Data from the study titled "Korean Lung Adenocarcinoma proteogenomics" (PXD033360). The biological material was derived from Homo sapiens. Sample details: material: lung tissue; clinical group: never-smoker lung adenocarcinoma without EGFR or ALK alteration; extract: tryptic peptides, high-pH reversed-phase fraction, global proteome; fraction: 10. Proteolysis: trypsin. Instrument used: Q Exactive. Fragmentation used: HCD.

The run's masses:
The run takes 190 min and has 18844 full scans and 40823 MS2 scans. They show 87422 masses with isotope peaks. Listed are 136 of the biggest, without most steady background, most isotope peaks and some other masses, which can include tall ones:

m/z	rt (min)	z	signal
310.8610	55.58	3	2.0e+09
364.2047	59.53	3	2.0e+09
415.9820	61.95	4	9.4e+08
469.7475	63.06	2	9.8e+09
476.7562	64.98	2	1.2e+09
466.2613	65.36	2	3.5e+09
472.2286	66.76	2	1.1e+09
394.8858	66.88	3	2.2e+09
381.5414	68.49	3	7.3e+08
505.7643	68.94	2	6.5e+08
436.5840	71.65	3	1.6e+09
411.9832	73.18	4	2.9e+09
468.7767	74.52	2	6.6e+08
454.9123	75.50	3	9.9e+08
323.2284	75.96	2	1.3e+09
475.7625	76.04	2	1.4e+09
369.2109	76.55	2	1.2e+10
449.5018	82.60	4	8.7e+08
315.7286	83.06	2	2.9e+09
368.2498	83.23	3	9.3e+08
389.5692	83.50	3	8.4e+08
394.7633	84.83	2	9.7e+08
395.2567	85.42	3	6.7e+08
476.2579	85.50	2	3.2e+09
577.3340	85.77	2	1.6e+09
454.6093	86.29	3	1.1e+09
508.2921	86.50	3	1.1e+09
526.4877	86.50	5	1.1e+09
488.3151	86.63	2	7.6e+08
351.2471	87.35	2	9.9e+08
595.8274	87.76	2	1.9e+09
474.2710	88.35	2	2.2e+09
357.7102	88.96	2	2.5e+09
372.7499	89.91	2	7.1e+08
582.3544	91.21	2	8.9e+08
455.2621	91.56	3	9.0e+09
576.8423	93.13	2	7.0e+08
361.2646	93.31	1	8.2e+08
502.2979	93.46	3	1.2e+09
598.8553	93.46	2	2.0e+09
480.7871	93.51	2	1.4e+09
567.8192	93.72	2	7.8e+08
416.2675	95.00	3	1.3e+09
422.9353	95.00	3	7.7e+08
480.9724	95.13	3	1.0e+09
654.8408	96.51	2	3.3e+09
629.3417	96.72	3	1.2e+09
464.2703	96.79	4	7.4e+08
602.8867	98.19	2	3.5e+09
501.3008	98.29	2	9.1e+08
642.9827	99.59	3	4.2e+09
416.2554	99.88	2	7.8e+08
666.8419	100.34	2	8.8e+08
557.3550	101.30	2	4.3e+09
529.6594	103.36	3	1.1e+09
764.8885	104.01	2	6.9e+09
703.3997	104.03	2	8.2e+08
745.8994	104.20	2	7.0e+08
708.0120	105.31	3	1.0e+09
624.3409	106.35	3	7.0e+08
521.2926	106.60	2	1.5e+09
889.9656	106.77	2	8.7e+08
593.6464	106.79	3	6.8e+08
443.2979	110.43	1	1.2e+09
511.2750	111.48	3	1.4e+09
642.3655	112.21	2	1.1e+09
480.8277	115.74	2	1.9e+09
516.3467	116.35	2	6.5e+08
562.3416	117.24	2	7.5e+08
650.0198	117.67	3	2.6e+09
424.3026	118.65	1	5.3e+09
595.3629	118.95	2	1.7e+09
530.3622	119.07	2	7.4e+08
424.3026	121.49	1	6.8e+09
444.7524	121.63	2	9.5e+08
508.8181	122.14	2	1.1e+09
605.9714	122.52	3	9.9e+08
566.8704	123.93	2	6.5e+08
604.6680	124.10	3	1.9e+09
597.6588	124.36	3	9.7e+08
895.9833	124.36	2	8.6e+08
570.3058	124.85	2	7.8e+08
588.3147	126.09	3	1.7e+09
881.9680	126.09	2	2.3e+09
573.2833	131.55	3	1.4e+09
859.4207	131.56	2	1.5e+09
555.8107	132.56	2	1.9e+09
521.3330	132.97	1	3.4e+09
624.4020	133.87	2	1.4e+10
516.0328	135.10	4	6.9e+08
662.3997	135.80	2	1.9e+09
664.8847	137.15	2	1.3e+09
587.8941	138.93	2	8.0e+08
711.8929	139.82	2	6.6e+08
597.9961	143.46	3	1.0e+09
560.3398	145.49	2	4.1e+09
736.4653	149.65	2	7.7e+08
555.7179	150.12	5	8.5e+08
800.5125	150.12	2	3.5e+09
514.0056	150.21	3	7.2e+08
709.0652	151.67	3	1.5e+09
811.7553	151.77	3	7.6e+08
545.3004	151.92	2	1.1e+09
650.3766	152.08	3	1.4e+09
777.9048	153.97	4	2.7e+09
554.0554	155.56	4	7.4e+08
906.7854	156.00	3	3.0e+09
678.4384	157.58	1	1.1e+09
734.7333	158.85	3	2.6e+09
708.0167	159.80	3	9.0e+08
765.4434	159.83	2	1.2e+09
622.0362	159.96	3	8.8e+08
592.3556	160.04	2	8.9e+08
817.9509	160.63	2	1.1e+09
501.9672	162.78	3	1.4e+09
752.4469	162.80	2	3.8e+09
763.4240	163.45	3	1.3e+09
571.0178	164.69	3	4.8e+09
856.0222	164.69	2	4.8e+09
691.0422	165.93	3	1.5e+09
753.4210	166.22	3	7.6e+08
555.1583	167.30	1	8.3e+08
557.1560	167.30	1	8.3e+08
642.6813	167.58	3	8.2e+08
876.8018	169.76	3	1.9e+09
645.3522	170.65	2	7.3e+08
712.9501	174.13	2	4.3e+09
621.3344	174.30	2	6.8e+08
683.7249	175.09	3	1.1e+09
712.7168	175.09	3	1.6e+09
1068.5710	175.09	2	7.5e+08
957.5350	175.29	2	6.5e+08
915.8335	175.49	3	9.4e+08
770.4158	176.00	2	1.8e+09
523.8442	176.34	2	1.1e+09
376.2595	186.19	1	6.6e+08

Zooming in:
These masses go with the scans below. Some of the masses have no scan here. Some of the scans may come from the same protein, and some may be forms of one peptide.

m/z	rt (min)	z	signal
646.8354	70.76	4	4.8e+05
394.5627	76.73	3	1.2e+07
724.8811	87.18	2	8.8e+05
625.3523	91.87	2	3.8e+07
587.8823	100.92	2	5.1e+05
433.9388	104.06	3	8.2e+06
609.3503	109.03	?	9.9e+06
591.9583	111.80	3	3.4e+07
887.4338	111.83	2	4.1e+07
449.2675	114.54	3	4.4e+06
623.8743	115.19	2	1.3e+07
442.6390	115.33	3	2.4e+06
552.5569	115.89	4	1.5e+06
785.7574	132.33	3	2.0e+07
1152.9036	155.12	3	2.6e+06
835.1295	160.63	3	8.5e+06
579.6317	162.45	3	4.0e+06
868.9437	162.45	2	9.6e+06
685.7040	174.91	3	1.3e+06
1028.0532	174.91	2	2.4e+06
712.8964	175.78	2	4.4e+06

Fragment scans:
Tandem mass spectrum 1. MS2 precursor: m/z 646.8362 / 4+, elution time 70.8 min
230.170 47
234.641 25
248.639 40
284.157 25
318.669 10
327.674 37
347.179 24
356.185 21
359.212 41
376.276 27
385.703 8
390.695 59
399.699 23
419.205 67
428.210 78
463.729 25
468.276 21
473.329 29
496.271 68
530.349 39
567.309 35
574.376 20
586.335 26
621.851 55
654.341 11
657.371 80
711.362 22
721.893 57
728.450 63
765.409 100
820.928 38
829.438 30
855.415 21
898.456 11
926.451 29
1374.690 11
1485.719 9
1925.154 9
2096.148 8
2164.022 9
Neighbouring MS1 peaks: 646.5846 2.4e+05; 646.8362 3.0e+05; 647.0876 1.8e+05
ID: [+229.1629]-EHASGSGAQSEAAGRTEPTGPK[+229.1629] isolated at M+1, very strong, 99%
Labelled peaks: y1+ +K[+229.1629] = 376.28, y2+ +P = 473.33, y3+ +G = 530.35, y5+ +PT = 728.45, y9++ = 586.34, y10++ +A = 621.85, y11++ +A = 657.37, y12++ +E = 721.89, y13++ +S = 765.41, y14++ +Q = 829.44, b1+ +[+229.1629]-E = 359.21, b2+ +H = 496.27, b2++ = 248.64, b3+ +A = 567.31, b3++ = 284.16, b4+ +S = 654.34, b4++ = 327.67, b5+ +G = 711.36, b5++ = 356.19, b6++ +S = 399.70, b7+ +G = 855.42, b7++ = 428.21, b8+ +A = 926.45, b8++ = 463.73, y14-NH3++ = 820.93, b4-H2O++ = 318.67, b5-H2O++ = 347.18, b6-H2O++ = 390.70, b7-H2O++ = 419.21, a2+ = 468.28, a8+ = 898.46, cleaved tag = 230.17

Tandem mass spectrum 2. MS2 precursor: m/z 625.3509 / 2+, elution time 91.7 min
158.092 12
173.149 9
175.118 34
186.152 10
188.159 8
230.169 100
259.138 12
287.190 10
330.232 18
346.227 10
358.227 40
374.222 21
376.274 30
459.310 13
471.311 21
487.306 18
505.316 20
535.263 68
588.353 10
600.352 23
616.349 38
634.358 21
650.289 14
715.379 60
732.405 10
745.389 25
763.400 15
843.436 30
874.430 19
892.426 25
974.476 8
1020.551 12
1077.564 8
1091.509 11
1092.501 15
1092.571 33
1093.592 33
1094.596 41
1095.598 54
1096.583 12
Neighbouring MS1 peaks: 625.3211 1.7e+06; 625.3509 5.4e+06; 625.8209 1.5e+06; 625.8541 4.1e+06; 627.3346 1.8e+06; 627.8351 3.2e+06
ID: [+229.1629]-GSLEEEK[+229.1629], strong, 90%
Labelled peaks: y1+ +K[+229.1629] = 376.27, y2+ +E = 505.32, y3+ +E = 634.36, y4+ +E = 763.40, b1+ +[+229.1629]-G = 287.19, b2+ +S = 374.22, b3+ +L = 487.31, b4+ +E = 616.35, b5+ +E = 745.39, b6+ +E = 874.43, a2+ = 346.23, a3+ = 459.31, a4+ = 588.35, cleaved tag = 230.17
Apparently also in the isolation window: [+229.1629]-QIEDQMTR, charge 2, m/z 625.32; its peaks: y1+ = 175.12, b2+ = 471.31, y4+ = 535.26, b3+ = 600.35, y5+ = 650.29, b4+ = 715.38, b5+ = 843.44, b6+ = 974.48

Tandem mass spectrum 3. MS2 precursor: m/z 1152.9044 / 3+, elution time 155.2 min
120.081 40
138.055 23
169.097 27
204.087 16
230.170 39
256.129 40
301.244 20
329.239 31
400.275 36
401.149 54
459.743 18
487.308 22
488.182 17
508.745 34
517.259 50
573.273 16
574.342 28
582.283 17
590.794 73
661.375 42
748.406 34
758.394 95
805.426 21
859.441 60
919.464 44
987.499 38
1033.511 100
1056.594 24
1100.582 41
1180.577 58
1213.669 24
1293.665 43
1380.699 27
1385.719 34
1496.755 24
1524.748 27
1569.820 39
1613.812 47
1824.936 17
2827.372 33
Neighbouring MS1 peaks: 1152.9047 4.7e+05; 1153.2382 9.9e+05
ID: [+229.1629]-VASSSSGNNFLSGSPASPMGDILQTPQFQM[+15.9949]R, weak, 45% / [+229.1629]-VASSSSGNNFLSGSPASPM[+15.9949]GDILQTPQFQMR, very weak, 30% / [+229.1629]-VASSSSGNNFLSGSPASPMGDILQTP[+15.9949]QFQMR, very weak, 5% / [+229.1629]-VASSSSGNNFLSGSPASP[+15.9949]MGDILQTPQFQMR, very weak, 5% / something else, very weak, 15%
The fragments leave the site open.
Labelled peaks (top candidate): b1+ +[+229.1629]-V = 329.24, b2+ +A = 400.28, b3+ +S = 487.31, b4+ +S = 574.34, b5+ +S = 661.38, b6+ +S = 748.41, b7+ +G = 805.43, b8+ +N = 919.46, b9+ +N = 1033.51, b10+ +F = 1180.58, b11+ +L = 1293.67, b12+ +S = 1380.70, b14+ +GS = 1524.75, y6-CH4SO+ = 758.39, y7-CH4SO+ = 859.44, y8-CH4SO+ = 987.50, y9-CH4SO+ = 1100.58, y10-CH4SO+ = 1213.67, y12-CH4SO+ = 1385.72, y14-CH4SO+ = 1613.81, a1+ = 301.24, a14+ = 1496.76, internal SPA = 256.13, internal PMGD = 401.15, immonium F = 120.08, cleaved tag = 230.17

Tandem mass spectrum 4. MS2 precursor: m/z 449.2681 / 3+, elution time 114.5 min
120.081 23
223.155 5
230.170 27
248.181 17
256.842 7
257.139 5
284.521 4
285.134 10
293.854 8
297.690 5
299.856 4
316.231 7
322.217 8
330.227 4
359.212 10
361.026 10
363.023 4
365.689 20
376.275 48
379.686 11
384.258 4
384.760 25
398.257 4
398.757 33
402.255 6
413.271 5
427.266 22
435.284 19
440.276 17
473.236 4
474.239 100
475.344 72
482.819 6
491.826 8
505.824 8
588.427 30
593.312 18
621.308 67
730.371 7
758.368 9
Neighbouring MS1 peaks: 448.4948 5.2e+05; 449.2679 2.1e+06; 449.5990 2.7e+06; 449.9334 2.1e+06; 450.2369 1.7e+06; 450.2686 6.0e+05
ID: [+229.1629]-EDFHIVK[+229.1629], very strong, 99%
Labelled peaks: y1+ +K[+229.1629] = 376.28, y2+ +V = 475.34, y3+ +I = 588.43, b1+ +[+229.1629]-E = 359.21, b2+ +D = 474.24, b3+ +F = 621.31, b4+ +H = 758.37, b4++ = 379.69, a3+ = 593.31, a4+ = 730.37, internal FH-CO = 257.14, internal FH = 285.13, immonium F = 120.08, cleaved tag = 230.17

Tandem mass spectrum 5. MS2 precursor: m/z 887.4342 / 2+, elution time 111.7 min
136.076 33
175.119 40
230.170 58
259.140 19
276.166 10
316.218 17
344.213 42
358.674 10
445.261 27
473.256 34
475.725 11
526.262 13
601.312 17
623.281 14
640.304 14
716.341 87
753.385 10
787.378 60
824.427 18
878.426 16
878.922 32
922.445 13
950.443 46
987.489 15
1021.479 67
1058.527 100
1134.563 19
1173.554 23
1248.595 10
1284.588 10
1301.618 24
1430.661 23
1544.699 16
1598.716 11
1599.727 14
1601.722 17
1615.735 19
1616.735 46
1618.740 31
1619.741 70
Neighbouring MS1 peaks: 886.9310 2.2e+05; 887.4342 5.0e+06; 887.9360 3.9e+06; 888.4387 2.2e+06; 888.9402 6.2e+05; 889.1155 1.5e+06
ID: [+229.1629]-NEQDAYAINSYTR, very strong, 99%
Labelled peaks: y1+ +R = 175.12, y2+ +T = 276.17, y4+ +SY = 526.26, y5+ +N = 640.30, y6+ +I = 753.39, y7+ +A = 824.43, y8+ +Y = 987.49, y9+ +A = 1058.53, y10+ +D = 1173.55, y11+ +Q = 1301.62, y12+ +E = 1430.66, b1+ +[+229.1629]-N = 344.21, b2+ +E = 473.26, b3+ +Q = 601.31, b4+ +D = 716.34, b5+ +A = 787.38, b6+ +Y = 950.44, b7+ +A = 1021.48, b8+ +I = 1134.56, b9+ +N = 1248.60, y2-NH3+ = 259.14, y5-NH3+ = 623.28, y11-NH3+ = 1284.59, a1+ = 316.22, a2+ = 445.26, a6+ = 922.45, precursor-H2O++ = 878.43, precursor-NH3++ = 878.92, immonium Y = 136.08, cleaved tag = 230.17

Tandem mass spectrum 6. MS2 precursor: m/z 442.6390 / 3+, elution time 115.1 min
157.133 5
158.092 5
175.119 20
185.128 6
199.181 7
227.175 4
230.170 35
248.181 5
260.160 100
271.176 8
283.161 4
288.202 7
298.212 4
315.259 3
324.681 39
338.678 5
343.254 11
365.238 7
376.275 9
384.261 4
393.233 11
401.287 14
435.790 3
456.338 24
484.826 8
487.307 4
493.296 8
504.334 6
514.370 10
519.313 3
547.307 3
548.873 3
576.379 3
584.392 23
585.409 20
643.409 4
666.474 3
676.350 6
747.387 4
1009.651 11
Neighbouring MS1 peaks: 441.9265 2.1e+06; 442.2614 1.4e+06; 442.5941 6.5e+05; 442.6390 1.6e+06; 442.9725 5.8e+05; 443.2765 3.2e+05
ID: [+229.1629]-LIPLRQK[+229.1629], weak, 55% / [+229.1629]-LLPLRQK[+229.1629], very weak, 30%
These differ only by I and L, which have the same mass.
Labelled peaks (top candidate): y1+ +K[+229.1629] = 376.28, y2+ +Q = 504.33, y5++ +PLR = 435.79, b1+ +[+229.1629]-L = 343.25, b2+ +I = 456.34, b4+ +PL = 666.47, y2-NH3+ = 487.31, y3-NH3+ = 643.41, a1+ = 315.26, cleaved tag = 230.17

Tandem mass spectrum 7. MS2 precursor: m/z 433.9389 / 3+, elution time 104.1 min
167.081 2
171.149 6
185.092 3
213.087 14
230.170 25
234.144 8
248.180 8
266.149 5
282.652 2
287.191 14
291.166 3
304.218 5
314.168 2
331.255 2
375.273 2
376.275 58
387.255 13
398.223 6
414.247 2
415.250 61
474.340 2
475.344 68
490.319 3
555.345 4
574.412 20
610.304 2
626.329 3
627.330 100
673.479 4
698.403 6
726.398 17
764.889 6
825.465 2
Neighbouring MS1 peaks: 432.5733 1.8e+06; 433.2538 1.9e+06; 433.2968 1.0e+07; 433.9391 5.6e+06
ID: [+229.1629]-GQPDVVVK[+229.1629], very strong, 99%
Labelled peaks: y1+ +K[+229.1629] = 376.28, y2+ +V = 475.34, y3+ +V = 574.41, y4+ +V = 673.48, b1+ +[+229.1629]-G = 287.19, b2+ +Q = 415.25, b4+ +PD = 627.33, b5+ +V = 726.40, b6+ +V = 825.47, b2-NH3+ = 398.22, b4-NH3+ = 610.30, a2+ = 387.26, a5+ = 698.40, internal PD-CO = 185.09, internal PD = 213.09, internal DVV = 314.17, cleaved tag = 230.17

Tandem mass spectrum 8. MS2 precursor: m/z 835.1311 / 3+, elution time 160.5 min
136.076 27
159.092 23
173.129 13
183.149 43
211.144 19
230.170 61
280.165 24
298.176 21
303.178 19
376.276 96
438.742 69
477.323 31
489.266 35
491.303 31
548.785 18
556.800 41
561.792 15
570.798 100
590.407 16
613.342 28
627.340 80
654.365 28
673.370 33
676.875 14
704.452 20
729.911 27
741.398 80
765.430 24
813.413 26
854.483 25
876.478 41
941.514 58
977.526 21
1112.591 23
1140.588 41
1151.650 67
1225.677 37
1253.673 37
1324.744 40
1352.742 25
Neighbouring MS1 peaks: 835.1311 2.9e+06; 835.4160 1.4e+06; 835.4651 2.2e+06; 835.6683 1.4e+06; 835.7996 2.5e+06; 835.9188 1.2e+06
ID: [+229.1629]-REVFDTYLVPISISYDK[+229.1629], very strong, 99%
Labelled peaks: y1+ +K[+229.1629] = 376.28, y2+ +D = 491.30, y3+ +Y = 654.37, y4+ +S = 741.40, y5+ +I = 854.48, y6+ +S = 941.51, y8+ +PI = 1151.65, b5+ = 876.48, b5++ = 438.74, b6+ +T = 977.53, b6++ = 489.27, b7+ +Y = 1140.59, b7++ = 570.80, b8+ +L = 1253.67, b8++ = 627.34, b9+ +V = 1352.74, b9++ = 676.88, b7-H2O++ = 561.79, a7+ = 1112.59, a8+ = 1225.68, a9+ = 1324.74, internal PI-CO = 183.15, internal PI = 211.14, internal PIS-H2O = 280.17, internal PIS = 298.18, immonium Y = 136.08, cleaved tag = 230.17

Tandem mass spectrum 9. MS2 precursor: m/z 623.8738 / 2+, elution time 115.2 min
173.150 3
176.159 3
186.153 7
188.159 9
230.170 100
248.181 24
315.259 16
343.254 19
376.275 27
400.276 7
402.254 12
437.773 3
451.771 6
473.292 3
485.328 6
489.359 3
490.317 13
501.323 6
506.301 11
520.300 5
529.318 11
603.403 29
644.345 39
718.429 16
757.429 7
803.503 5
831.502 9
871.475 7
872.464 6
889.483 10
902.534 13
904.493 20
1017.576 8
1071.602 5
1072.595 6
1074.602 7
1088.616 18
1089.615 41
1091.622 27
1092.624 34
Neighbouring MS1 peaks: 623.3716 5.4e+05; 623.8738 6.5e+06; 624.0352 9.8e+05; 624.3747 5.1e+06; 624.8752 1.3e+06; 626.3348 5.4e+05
ID: [+229.1629]-LGEDLNK[+229.1629], very strong, 99%
Labelled peaks: y1+ +K[+229.1629] = 376.28, y2+ +N = 490.32, y3+ +L = 603.40, y4+ +D = 718.43, y6+ +GE = 904.49, b1+ +[+229.1629]-L = 343.25, b2+ +G = 400.28, b3+ +E = 529.32, b4+ +D = 644.35, b5+ +L = 757.43, b6+ +N = 871.48, y2-NH3+ = 473.29, a1+ = 315.26, a3+ = 501.32, cleaved tag = 230.17

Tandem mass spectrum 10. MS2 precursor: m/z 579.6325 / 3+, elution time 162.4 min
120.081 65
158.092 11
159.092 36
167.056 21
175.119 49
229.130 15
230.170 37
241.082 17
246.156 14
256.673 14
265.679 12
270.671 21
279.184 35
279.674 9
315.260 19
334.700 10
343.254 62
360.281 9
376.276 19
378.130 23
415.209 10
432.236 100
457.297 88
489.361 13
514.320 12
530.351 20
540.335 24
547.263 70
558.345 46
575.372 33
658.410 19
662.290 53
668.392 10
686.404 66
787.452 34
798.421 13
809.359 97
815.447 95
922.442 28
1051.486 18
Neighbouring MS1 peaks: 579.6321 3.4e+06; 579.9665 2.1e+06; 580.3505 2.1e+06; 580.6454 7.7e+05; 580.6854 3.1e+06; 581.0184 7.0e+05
ID: [+229.1629]-LNTQEIFDDWAR, very strong, 99%
Labelled peaks: y1+ +R = 175.12, y2+ +A = 246.16, y3+ +W = 432.24, y4+ +D = 547.26, y5+ +D = 662.29, y6+ +F = 809.36, y7+ +I = 922.44, y8+ +E = 1051.49, b1+ +[+229.1629]-L = 343.25, b2+ +N = 457.30, b3+ +T = 558.35, b4+ +Q = 686.40, b5+ +E = 815.45, y1-NH3+ = 158.09, y2-NH3+ = 229.13, y3-NH3+ = 415.21, b3-H2O+ = 540.34, b4-H2O+ = 668.39, b5-NH3+ = 798.42, a1+ = 315.26, a3+ = 530.35, a4+ = 658.41, a5+ = 787.45, internal FDD = 378.13, immonium F = 120.08, immonium W = 159.09, cleaved tag = 230.17

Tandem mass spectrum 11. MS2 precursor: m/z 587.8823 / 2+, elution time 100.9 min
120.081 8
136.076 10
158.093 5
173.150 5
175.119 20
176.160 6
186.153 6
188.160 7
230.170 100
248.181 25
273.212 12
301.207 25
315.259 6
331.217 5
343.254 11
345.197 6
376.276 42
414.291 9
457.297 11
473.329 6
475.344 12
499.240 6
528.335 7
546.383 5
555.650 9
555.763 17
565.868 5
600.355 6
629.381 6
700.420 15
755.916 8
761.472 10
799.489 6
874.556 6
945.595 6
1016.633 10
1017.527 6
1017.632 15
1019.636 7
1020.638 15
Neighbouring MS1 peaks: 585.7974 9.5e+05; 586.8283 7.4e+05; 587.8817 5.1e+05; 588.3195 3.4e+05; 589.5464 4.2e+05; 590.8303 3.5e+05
ID: [+229.1629]-AINTAVK[+229.1629], very strong, 99%
Labelled peaks: y1+ +K[+229.1629] = 376.28, y2+ +V = 475.34, y3+ +A = 546.38, y5+ +NT = 761.47, y6+ +I = 874.56, b1+ +[+229.1629]-A = 301.21, b2+ +I = 414.29, b3+ +N = 528.34, b4+ +T = 629.38, b5+ +A = 700.42, b6+ +V = 799.49, a1+ = 273.21, cleaved tag = 230.17

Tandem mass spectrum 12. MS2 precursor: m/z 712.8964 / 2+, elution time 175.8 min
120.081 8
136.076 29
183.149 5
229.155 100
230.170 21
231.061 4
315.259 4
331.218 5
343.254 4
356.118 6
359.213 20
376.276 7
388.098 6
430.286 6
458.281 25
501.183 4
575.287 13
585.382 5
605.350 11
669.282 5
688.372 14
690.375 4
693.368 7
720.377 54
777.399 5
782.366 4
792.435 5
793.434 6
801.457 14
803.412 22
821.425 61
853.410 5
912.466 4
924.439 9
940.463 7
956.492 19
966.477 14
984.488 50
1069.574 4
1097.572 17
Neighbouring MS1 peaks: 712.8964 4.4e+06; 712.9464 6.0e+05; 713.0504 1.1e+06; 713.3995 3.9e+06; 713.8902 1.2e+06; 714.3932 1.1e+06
ID: [+229.1629]-EVFDTYLVPI, very strong, 99%
Labelled peaks: y2+ +PI = 229.16, b1+ +[+229.1629]-E = 359.21, b2+ +V = 458.28, b3+ +F = 605.35, b4+ +D = 720.38, b5+ +T = 821.43, b6+ +Y = 984.49, b7+ +L = 1097.57, b5-H2O+ = 803.41, b6-H2O+ = 966.48, a1+ = 331.22, a2+ = 430.29, a5+ = 793.43, a6+ = 956.49, a7+ = 1069.57, immonium F = 120.08, immonium Y = 136.08, cleaved tag = 230.17

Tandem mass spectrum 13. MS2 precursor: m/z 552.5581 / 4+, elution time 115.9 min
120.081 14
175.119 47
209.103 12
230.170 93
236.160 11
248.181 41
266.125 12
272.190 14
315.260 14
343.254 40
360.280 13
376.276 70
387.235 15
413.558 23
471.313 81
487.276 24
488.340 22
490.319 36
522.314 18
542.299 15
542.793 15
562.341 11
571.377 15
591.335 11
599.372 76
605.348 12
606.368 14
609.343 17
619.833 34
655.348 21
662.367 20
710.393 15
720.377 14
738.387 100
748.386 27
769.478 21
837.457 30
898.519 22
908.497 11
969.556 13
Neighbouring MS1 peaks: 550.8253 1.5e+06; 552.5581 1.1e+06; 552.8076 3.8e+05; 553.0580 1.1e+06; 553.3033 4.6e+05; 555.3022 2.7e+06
ID: [+229.1629]-LQQLGEAHQAETEVLRR, very strong, 99%
Labelled peaks: y1+ +R = 175.12, y4++ +VLR = 272.19, y6++ +TE = 387.24, y8++ +AE = 487.28, y10++ +HQ = 619.83, y10+++ = 413.56, y11++ +A = 655.35, y13++ +GE = 748.39, b1+ +[+229.1629]-L = 343.25, b2+ +Q = 471.31, b3+ +Q = 599.37, b5+ +LG = 769.48, b6+ +E = 898.52, b7+ +A = 969.56, y9-H2O++ = 542.30, y9-NH3++ = 542.79, a1+ = 315.26, a3+ = 571.38, internal AH = 209.10, internal HQ = 266.13, cleaved tag = 230.17

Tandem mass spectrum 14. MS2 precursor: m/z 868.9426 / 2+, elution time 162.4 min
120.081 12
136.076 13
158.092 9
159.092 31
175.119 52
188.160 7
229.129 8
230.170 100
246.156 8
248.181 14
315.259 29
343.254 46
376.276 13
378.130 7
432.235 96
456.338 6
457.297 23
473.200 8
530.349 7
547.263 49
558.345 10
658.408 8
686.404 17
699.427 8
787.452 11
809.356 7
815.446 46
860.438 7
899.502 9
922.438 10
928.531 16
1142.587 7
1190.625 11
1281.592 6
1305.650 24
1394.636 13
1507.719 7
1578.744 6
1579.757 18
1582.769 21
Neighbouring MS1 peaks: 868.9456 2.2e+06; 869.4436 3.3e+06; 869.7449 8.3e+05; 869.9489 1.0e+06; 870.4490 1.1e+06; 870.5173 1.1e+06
The same neutral mass as scan 10, in a different charge state and at about the same time. Shared peaks include that scan's b4+, b5+, y1+, y2+, y3+, y4+, y6+ and y7+.
ID: [+229.1629]-LNTQEIFDDWAR, very strong, 99%
Labelled peaks: y1+ +R = 175.12, y2+ +A = 246.16, y3+ +W = 432.24, y4+ +D = 547.26, y6+ +FD = 809.36, y7+ +I = 922.44, y11+ = 1394.64, b1+ +[+229.1629]-L = 343.25, b2+ +N = 457.30, b3+ +T = 558.35, b4+ +Q = 686.40, b5+ +E = 815.45, b6+ +I = 928.53, b8+ +FD = 1190.63, b9+ +D = 1305.65, y1-NH3+ = 158.09, y2-NH3+ = 229.13, a1+ = 315.26, a3+ = 530.35, a4+ = 658.41, a5+ = 787.45, precursor-NH3++ = 860.44, internal FDD = 378.13, internal NTQE = 473.20, immonium F = 120.08, immonium W = 159.09, cleaved tag = 230.17

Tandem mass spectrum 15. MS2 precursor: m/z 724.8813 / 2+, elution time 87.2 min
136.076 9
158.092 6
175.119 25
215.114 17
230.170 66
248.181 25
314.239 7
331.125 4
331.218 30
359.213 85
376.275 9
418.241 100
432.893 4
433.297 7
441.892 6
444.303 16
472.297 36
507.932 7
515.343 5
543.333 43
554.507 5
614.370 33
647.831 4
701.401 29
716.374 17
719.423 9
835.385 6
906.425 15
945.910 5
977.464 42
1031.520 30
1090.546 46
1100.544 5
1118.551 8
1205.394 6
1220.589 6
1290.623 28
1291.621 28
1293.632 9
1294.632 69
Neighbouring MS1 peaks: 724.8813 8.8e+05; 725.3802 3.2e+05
ID: [+229.1629]-Q[+0.9840]IAASSQDSVGR, very strong, 99%
Labelled peaks: y1+ +R = 175.12, y4+ +SVG = 418.24, y8+ = 835.39, y9+ +A = 906.43, y10+ +A = 977.46, y11+ +I = 1090.55, b1+ +[+229.1629]-Q[+0.9840] = 359.21, b2+ +I = 472.30, b3+ +A = 543.33, b4+ +A = 614.37, b5+ +S = 701.40, b8+ +SQD = 1031.52, b9+ +S = 1118.55, y1-NH3+ = 158.09, y2-NH3+ = 215.11, b9-H2O+ = 1100.54, a1+ = 331.22, a2+ = 444.30, a3+ = 515.34, internal SQD = 331.13, cleaved tag = 230.17

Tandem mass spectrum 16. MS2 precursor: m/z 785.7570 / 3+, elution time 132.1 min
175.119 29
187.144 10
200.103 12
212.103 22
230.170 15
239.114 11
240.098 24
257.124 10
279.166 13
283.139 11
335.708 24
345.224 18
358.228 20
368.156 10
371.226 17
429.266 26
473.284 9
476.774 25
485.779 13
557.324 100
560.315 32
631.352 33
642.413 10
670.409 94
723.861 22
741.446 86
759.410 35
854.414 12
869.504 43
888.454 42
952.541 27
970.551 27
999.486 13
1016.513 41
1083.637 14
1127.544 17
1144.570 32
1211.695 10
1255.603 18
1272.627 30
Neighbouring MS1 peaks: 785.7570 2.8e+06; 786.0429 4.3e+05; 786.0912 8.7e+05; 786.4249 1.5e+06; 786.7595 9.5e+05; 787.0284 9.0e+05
ID: [+229.1629]-QAQLAQTLQQQEQASQGLR, very strong, 99%
Labelled peaks: y1+ +R = 175.12, y3+ +GL = 345.22, y4+ +Q = 473.28, y5+ +S = 560.32, y6+ +A = 631.35, y7+ +Q = 759.41, y8+ +E = 888.45, y9+ +Q = 1016.51, y10+ +Q = 1144.57, y11+ +Q = 1272.63, b1+ +[+229.1629]-Q = 358.23, b2+ +A = 429.27, b3+ +Q = 557.32, b4+ +L = 670.41, b5+ +A = 741.45, b6+ +Q = 869.50, b7+ +T = 970.55, b8+ +L = 1083.64, b9+ +Q = 1211.70, y9-NH3+ = 999.49, y10-NH3+ = 1127.54, y11-NH3+ = 1255.60, b7-H2O+ = 952.54, a4+ = 642.41, internal AQ = 200.10, internal QQ = 257.12, cleaved tag = 230.17

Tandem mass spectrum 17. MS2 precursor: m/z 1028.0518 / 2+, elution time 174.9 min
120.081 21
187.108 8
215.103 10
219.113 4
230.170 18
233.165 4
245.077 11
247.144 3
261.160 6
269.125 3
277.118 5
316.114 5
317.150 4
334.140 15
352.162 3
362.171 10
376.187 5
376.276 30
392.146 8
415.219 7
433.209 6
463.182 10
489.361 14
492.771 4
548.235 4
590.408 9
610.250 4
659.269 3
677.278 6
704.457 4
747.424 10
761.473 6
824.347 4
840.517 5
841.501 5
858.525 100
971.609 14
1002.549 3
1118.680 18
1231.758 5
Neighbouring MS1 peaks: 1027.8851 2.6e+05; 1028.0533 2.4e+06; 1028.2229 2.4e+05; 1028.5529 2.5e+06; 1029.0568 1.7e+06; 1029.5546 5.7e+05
ID: DVFADEFIFLPGNTLK[+229.1629], very strong, 99%
Labelled peaks: y1+ +K[+229.1629] = 376.28, y2+ +L = 489.36, y3+ +T = 590.41, y4+ +N = 704.46, y5+ +G = 761.47, y6+ +P = 858.53, y7+ +L = 971.61, y8+ +F = 1118.68, y9+ +I = 1231.76, b2+ +DV = 215.10, b3+ +F = 362.17, b4+ +A = 433.21, b5+ +D = 548.24, b6+ +E = 677.28, b7+ +F = 824.35, y6-H2O+ = 840.52, y6-NH3+ = 841.50, b6-H2O+ = 659.27, a2+ = 187.11, internal FA = 219.11, internal FI-CO = 233.17, internal DE = 245.08, internal VF = 247.14, internal FI = 261.16, internal PGN = 269.13, internal EF = 277.12, internal ADE = 316.11, internal FAD = 334.14, internal DEF = 392.15, internal FADE = 463.18, immonium F = 120.08, cleaved tag = 230.17

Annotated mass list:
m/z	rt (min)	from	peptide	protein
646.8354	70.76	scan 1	[+229.1629]-EHASGSGAQSEAAGRTEPTGPK[+229.1629] isolated at M+1	NUMA1
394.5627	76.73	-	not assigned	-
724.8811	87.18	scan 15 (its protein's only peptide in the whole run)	[+229.1629]-Q[+0.9840]IAASSQDSVGR	ALDH18A1 (rests on one peptide)
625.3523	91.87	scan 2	[+229.1629]-GSLEEEK[+229.1629]	NUMA1
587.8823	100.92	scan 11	[+229.1629]-AINTAVK[+229.1629]	DYNC1H1
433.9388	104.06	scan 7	[+229.1629]-GQPDVVVK[+229.1629]	ACAT1
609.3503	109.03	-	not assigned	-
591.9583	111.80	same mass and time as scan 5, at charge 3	[+229.1629]-NEQDAYAINSYTR	ACAT1
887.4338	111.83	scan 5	[+229.1629]-NEQDAYAINSYTR	ACAT1
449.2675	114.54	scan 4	[+229.1629]-EDFHIVK[+229.1629]	GET3
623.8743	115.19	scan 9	[+229.1629]-LGEDLNK[+229.1629]	DYNC1H1
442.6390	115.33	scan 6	[+229.1629]-LIPLRQK[+229.1629] (I or L uncertain)	NUMA1 (or a close relative)
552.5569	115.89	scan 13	[+229.1629]-LQQLGEAHQAETEVLRR	NUMA1
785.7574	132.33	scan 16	[+229.1629]-QAQLAQTLQQQEQASQGLR	NUMA1
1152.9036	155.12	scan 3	[+229.1629]-VASSSSGNNFLSGSPASPMGDILQTPQFQM[+15.9949]R (site uncertain)	NUMA1
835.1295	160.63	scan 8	[+229.1629]-REVFDTYLVPISISYDK[+229.1629]	GNPAT
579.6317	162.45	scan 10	[+229.1629]-LNTQEIFDDWAR	DYNC1H1
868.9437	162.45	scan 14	[+229.1629]-LNTQEIFDDWAR	DYNC1H1
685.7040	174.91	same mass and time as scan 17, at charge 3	DVFADEFIFLPGNTLK[+229.1629]	GNPAT
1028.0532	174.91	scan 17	DVFADEFIFLPGNTLK[+229.1629]	GNPAT
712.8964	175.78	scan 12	[+229.1629]-EVFDTYLVPI	GNPAT

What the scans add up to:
- Scans 1, 2, 3, 6, 13 and 16: 6 peptides of Nuclear mitotic apparatus protein 1 (NUMA1, Q14980). These scans cover residues 187-217, 532-550, 716-722, 771-787, 1100-1121 and 1409-1415 of its 2115 residues. 1 of the peptides could also come from a close relative.
- Scans 5 and 7: 2 peptides of Acetyl-CoA acetyltransferase, mitochondrial (ACAT1, P24752). These scans cover residues 209-221 and 244-251 of its 427 residues.
- Scans 8, 12 and 17: 3 peptides of Dihydroxyacetone phosphate acyltransferase (GNPAT, O15228). These scans cover residues 270-286 and 519-534 of its 680 residues.
- Scans 9, 10, 11 and 14: 3 peptides of Cytoplasmic dynein 1 heavy chain 1 (DYNC1H1, Q14204). These scans cover residues 693-704, 1072-1078 and 4083-4089 of its 4646 residues.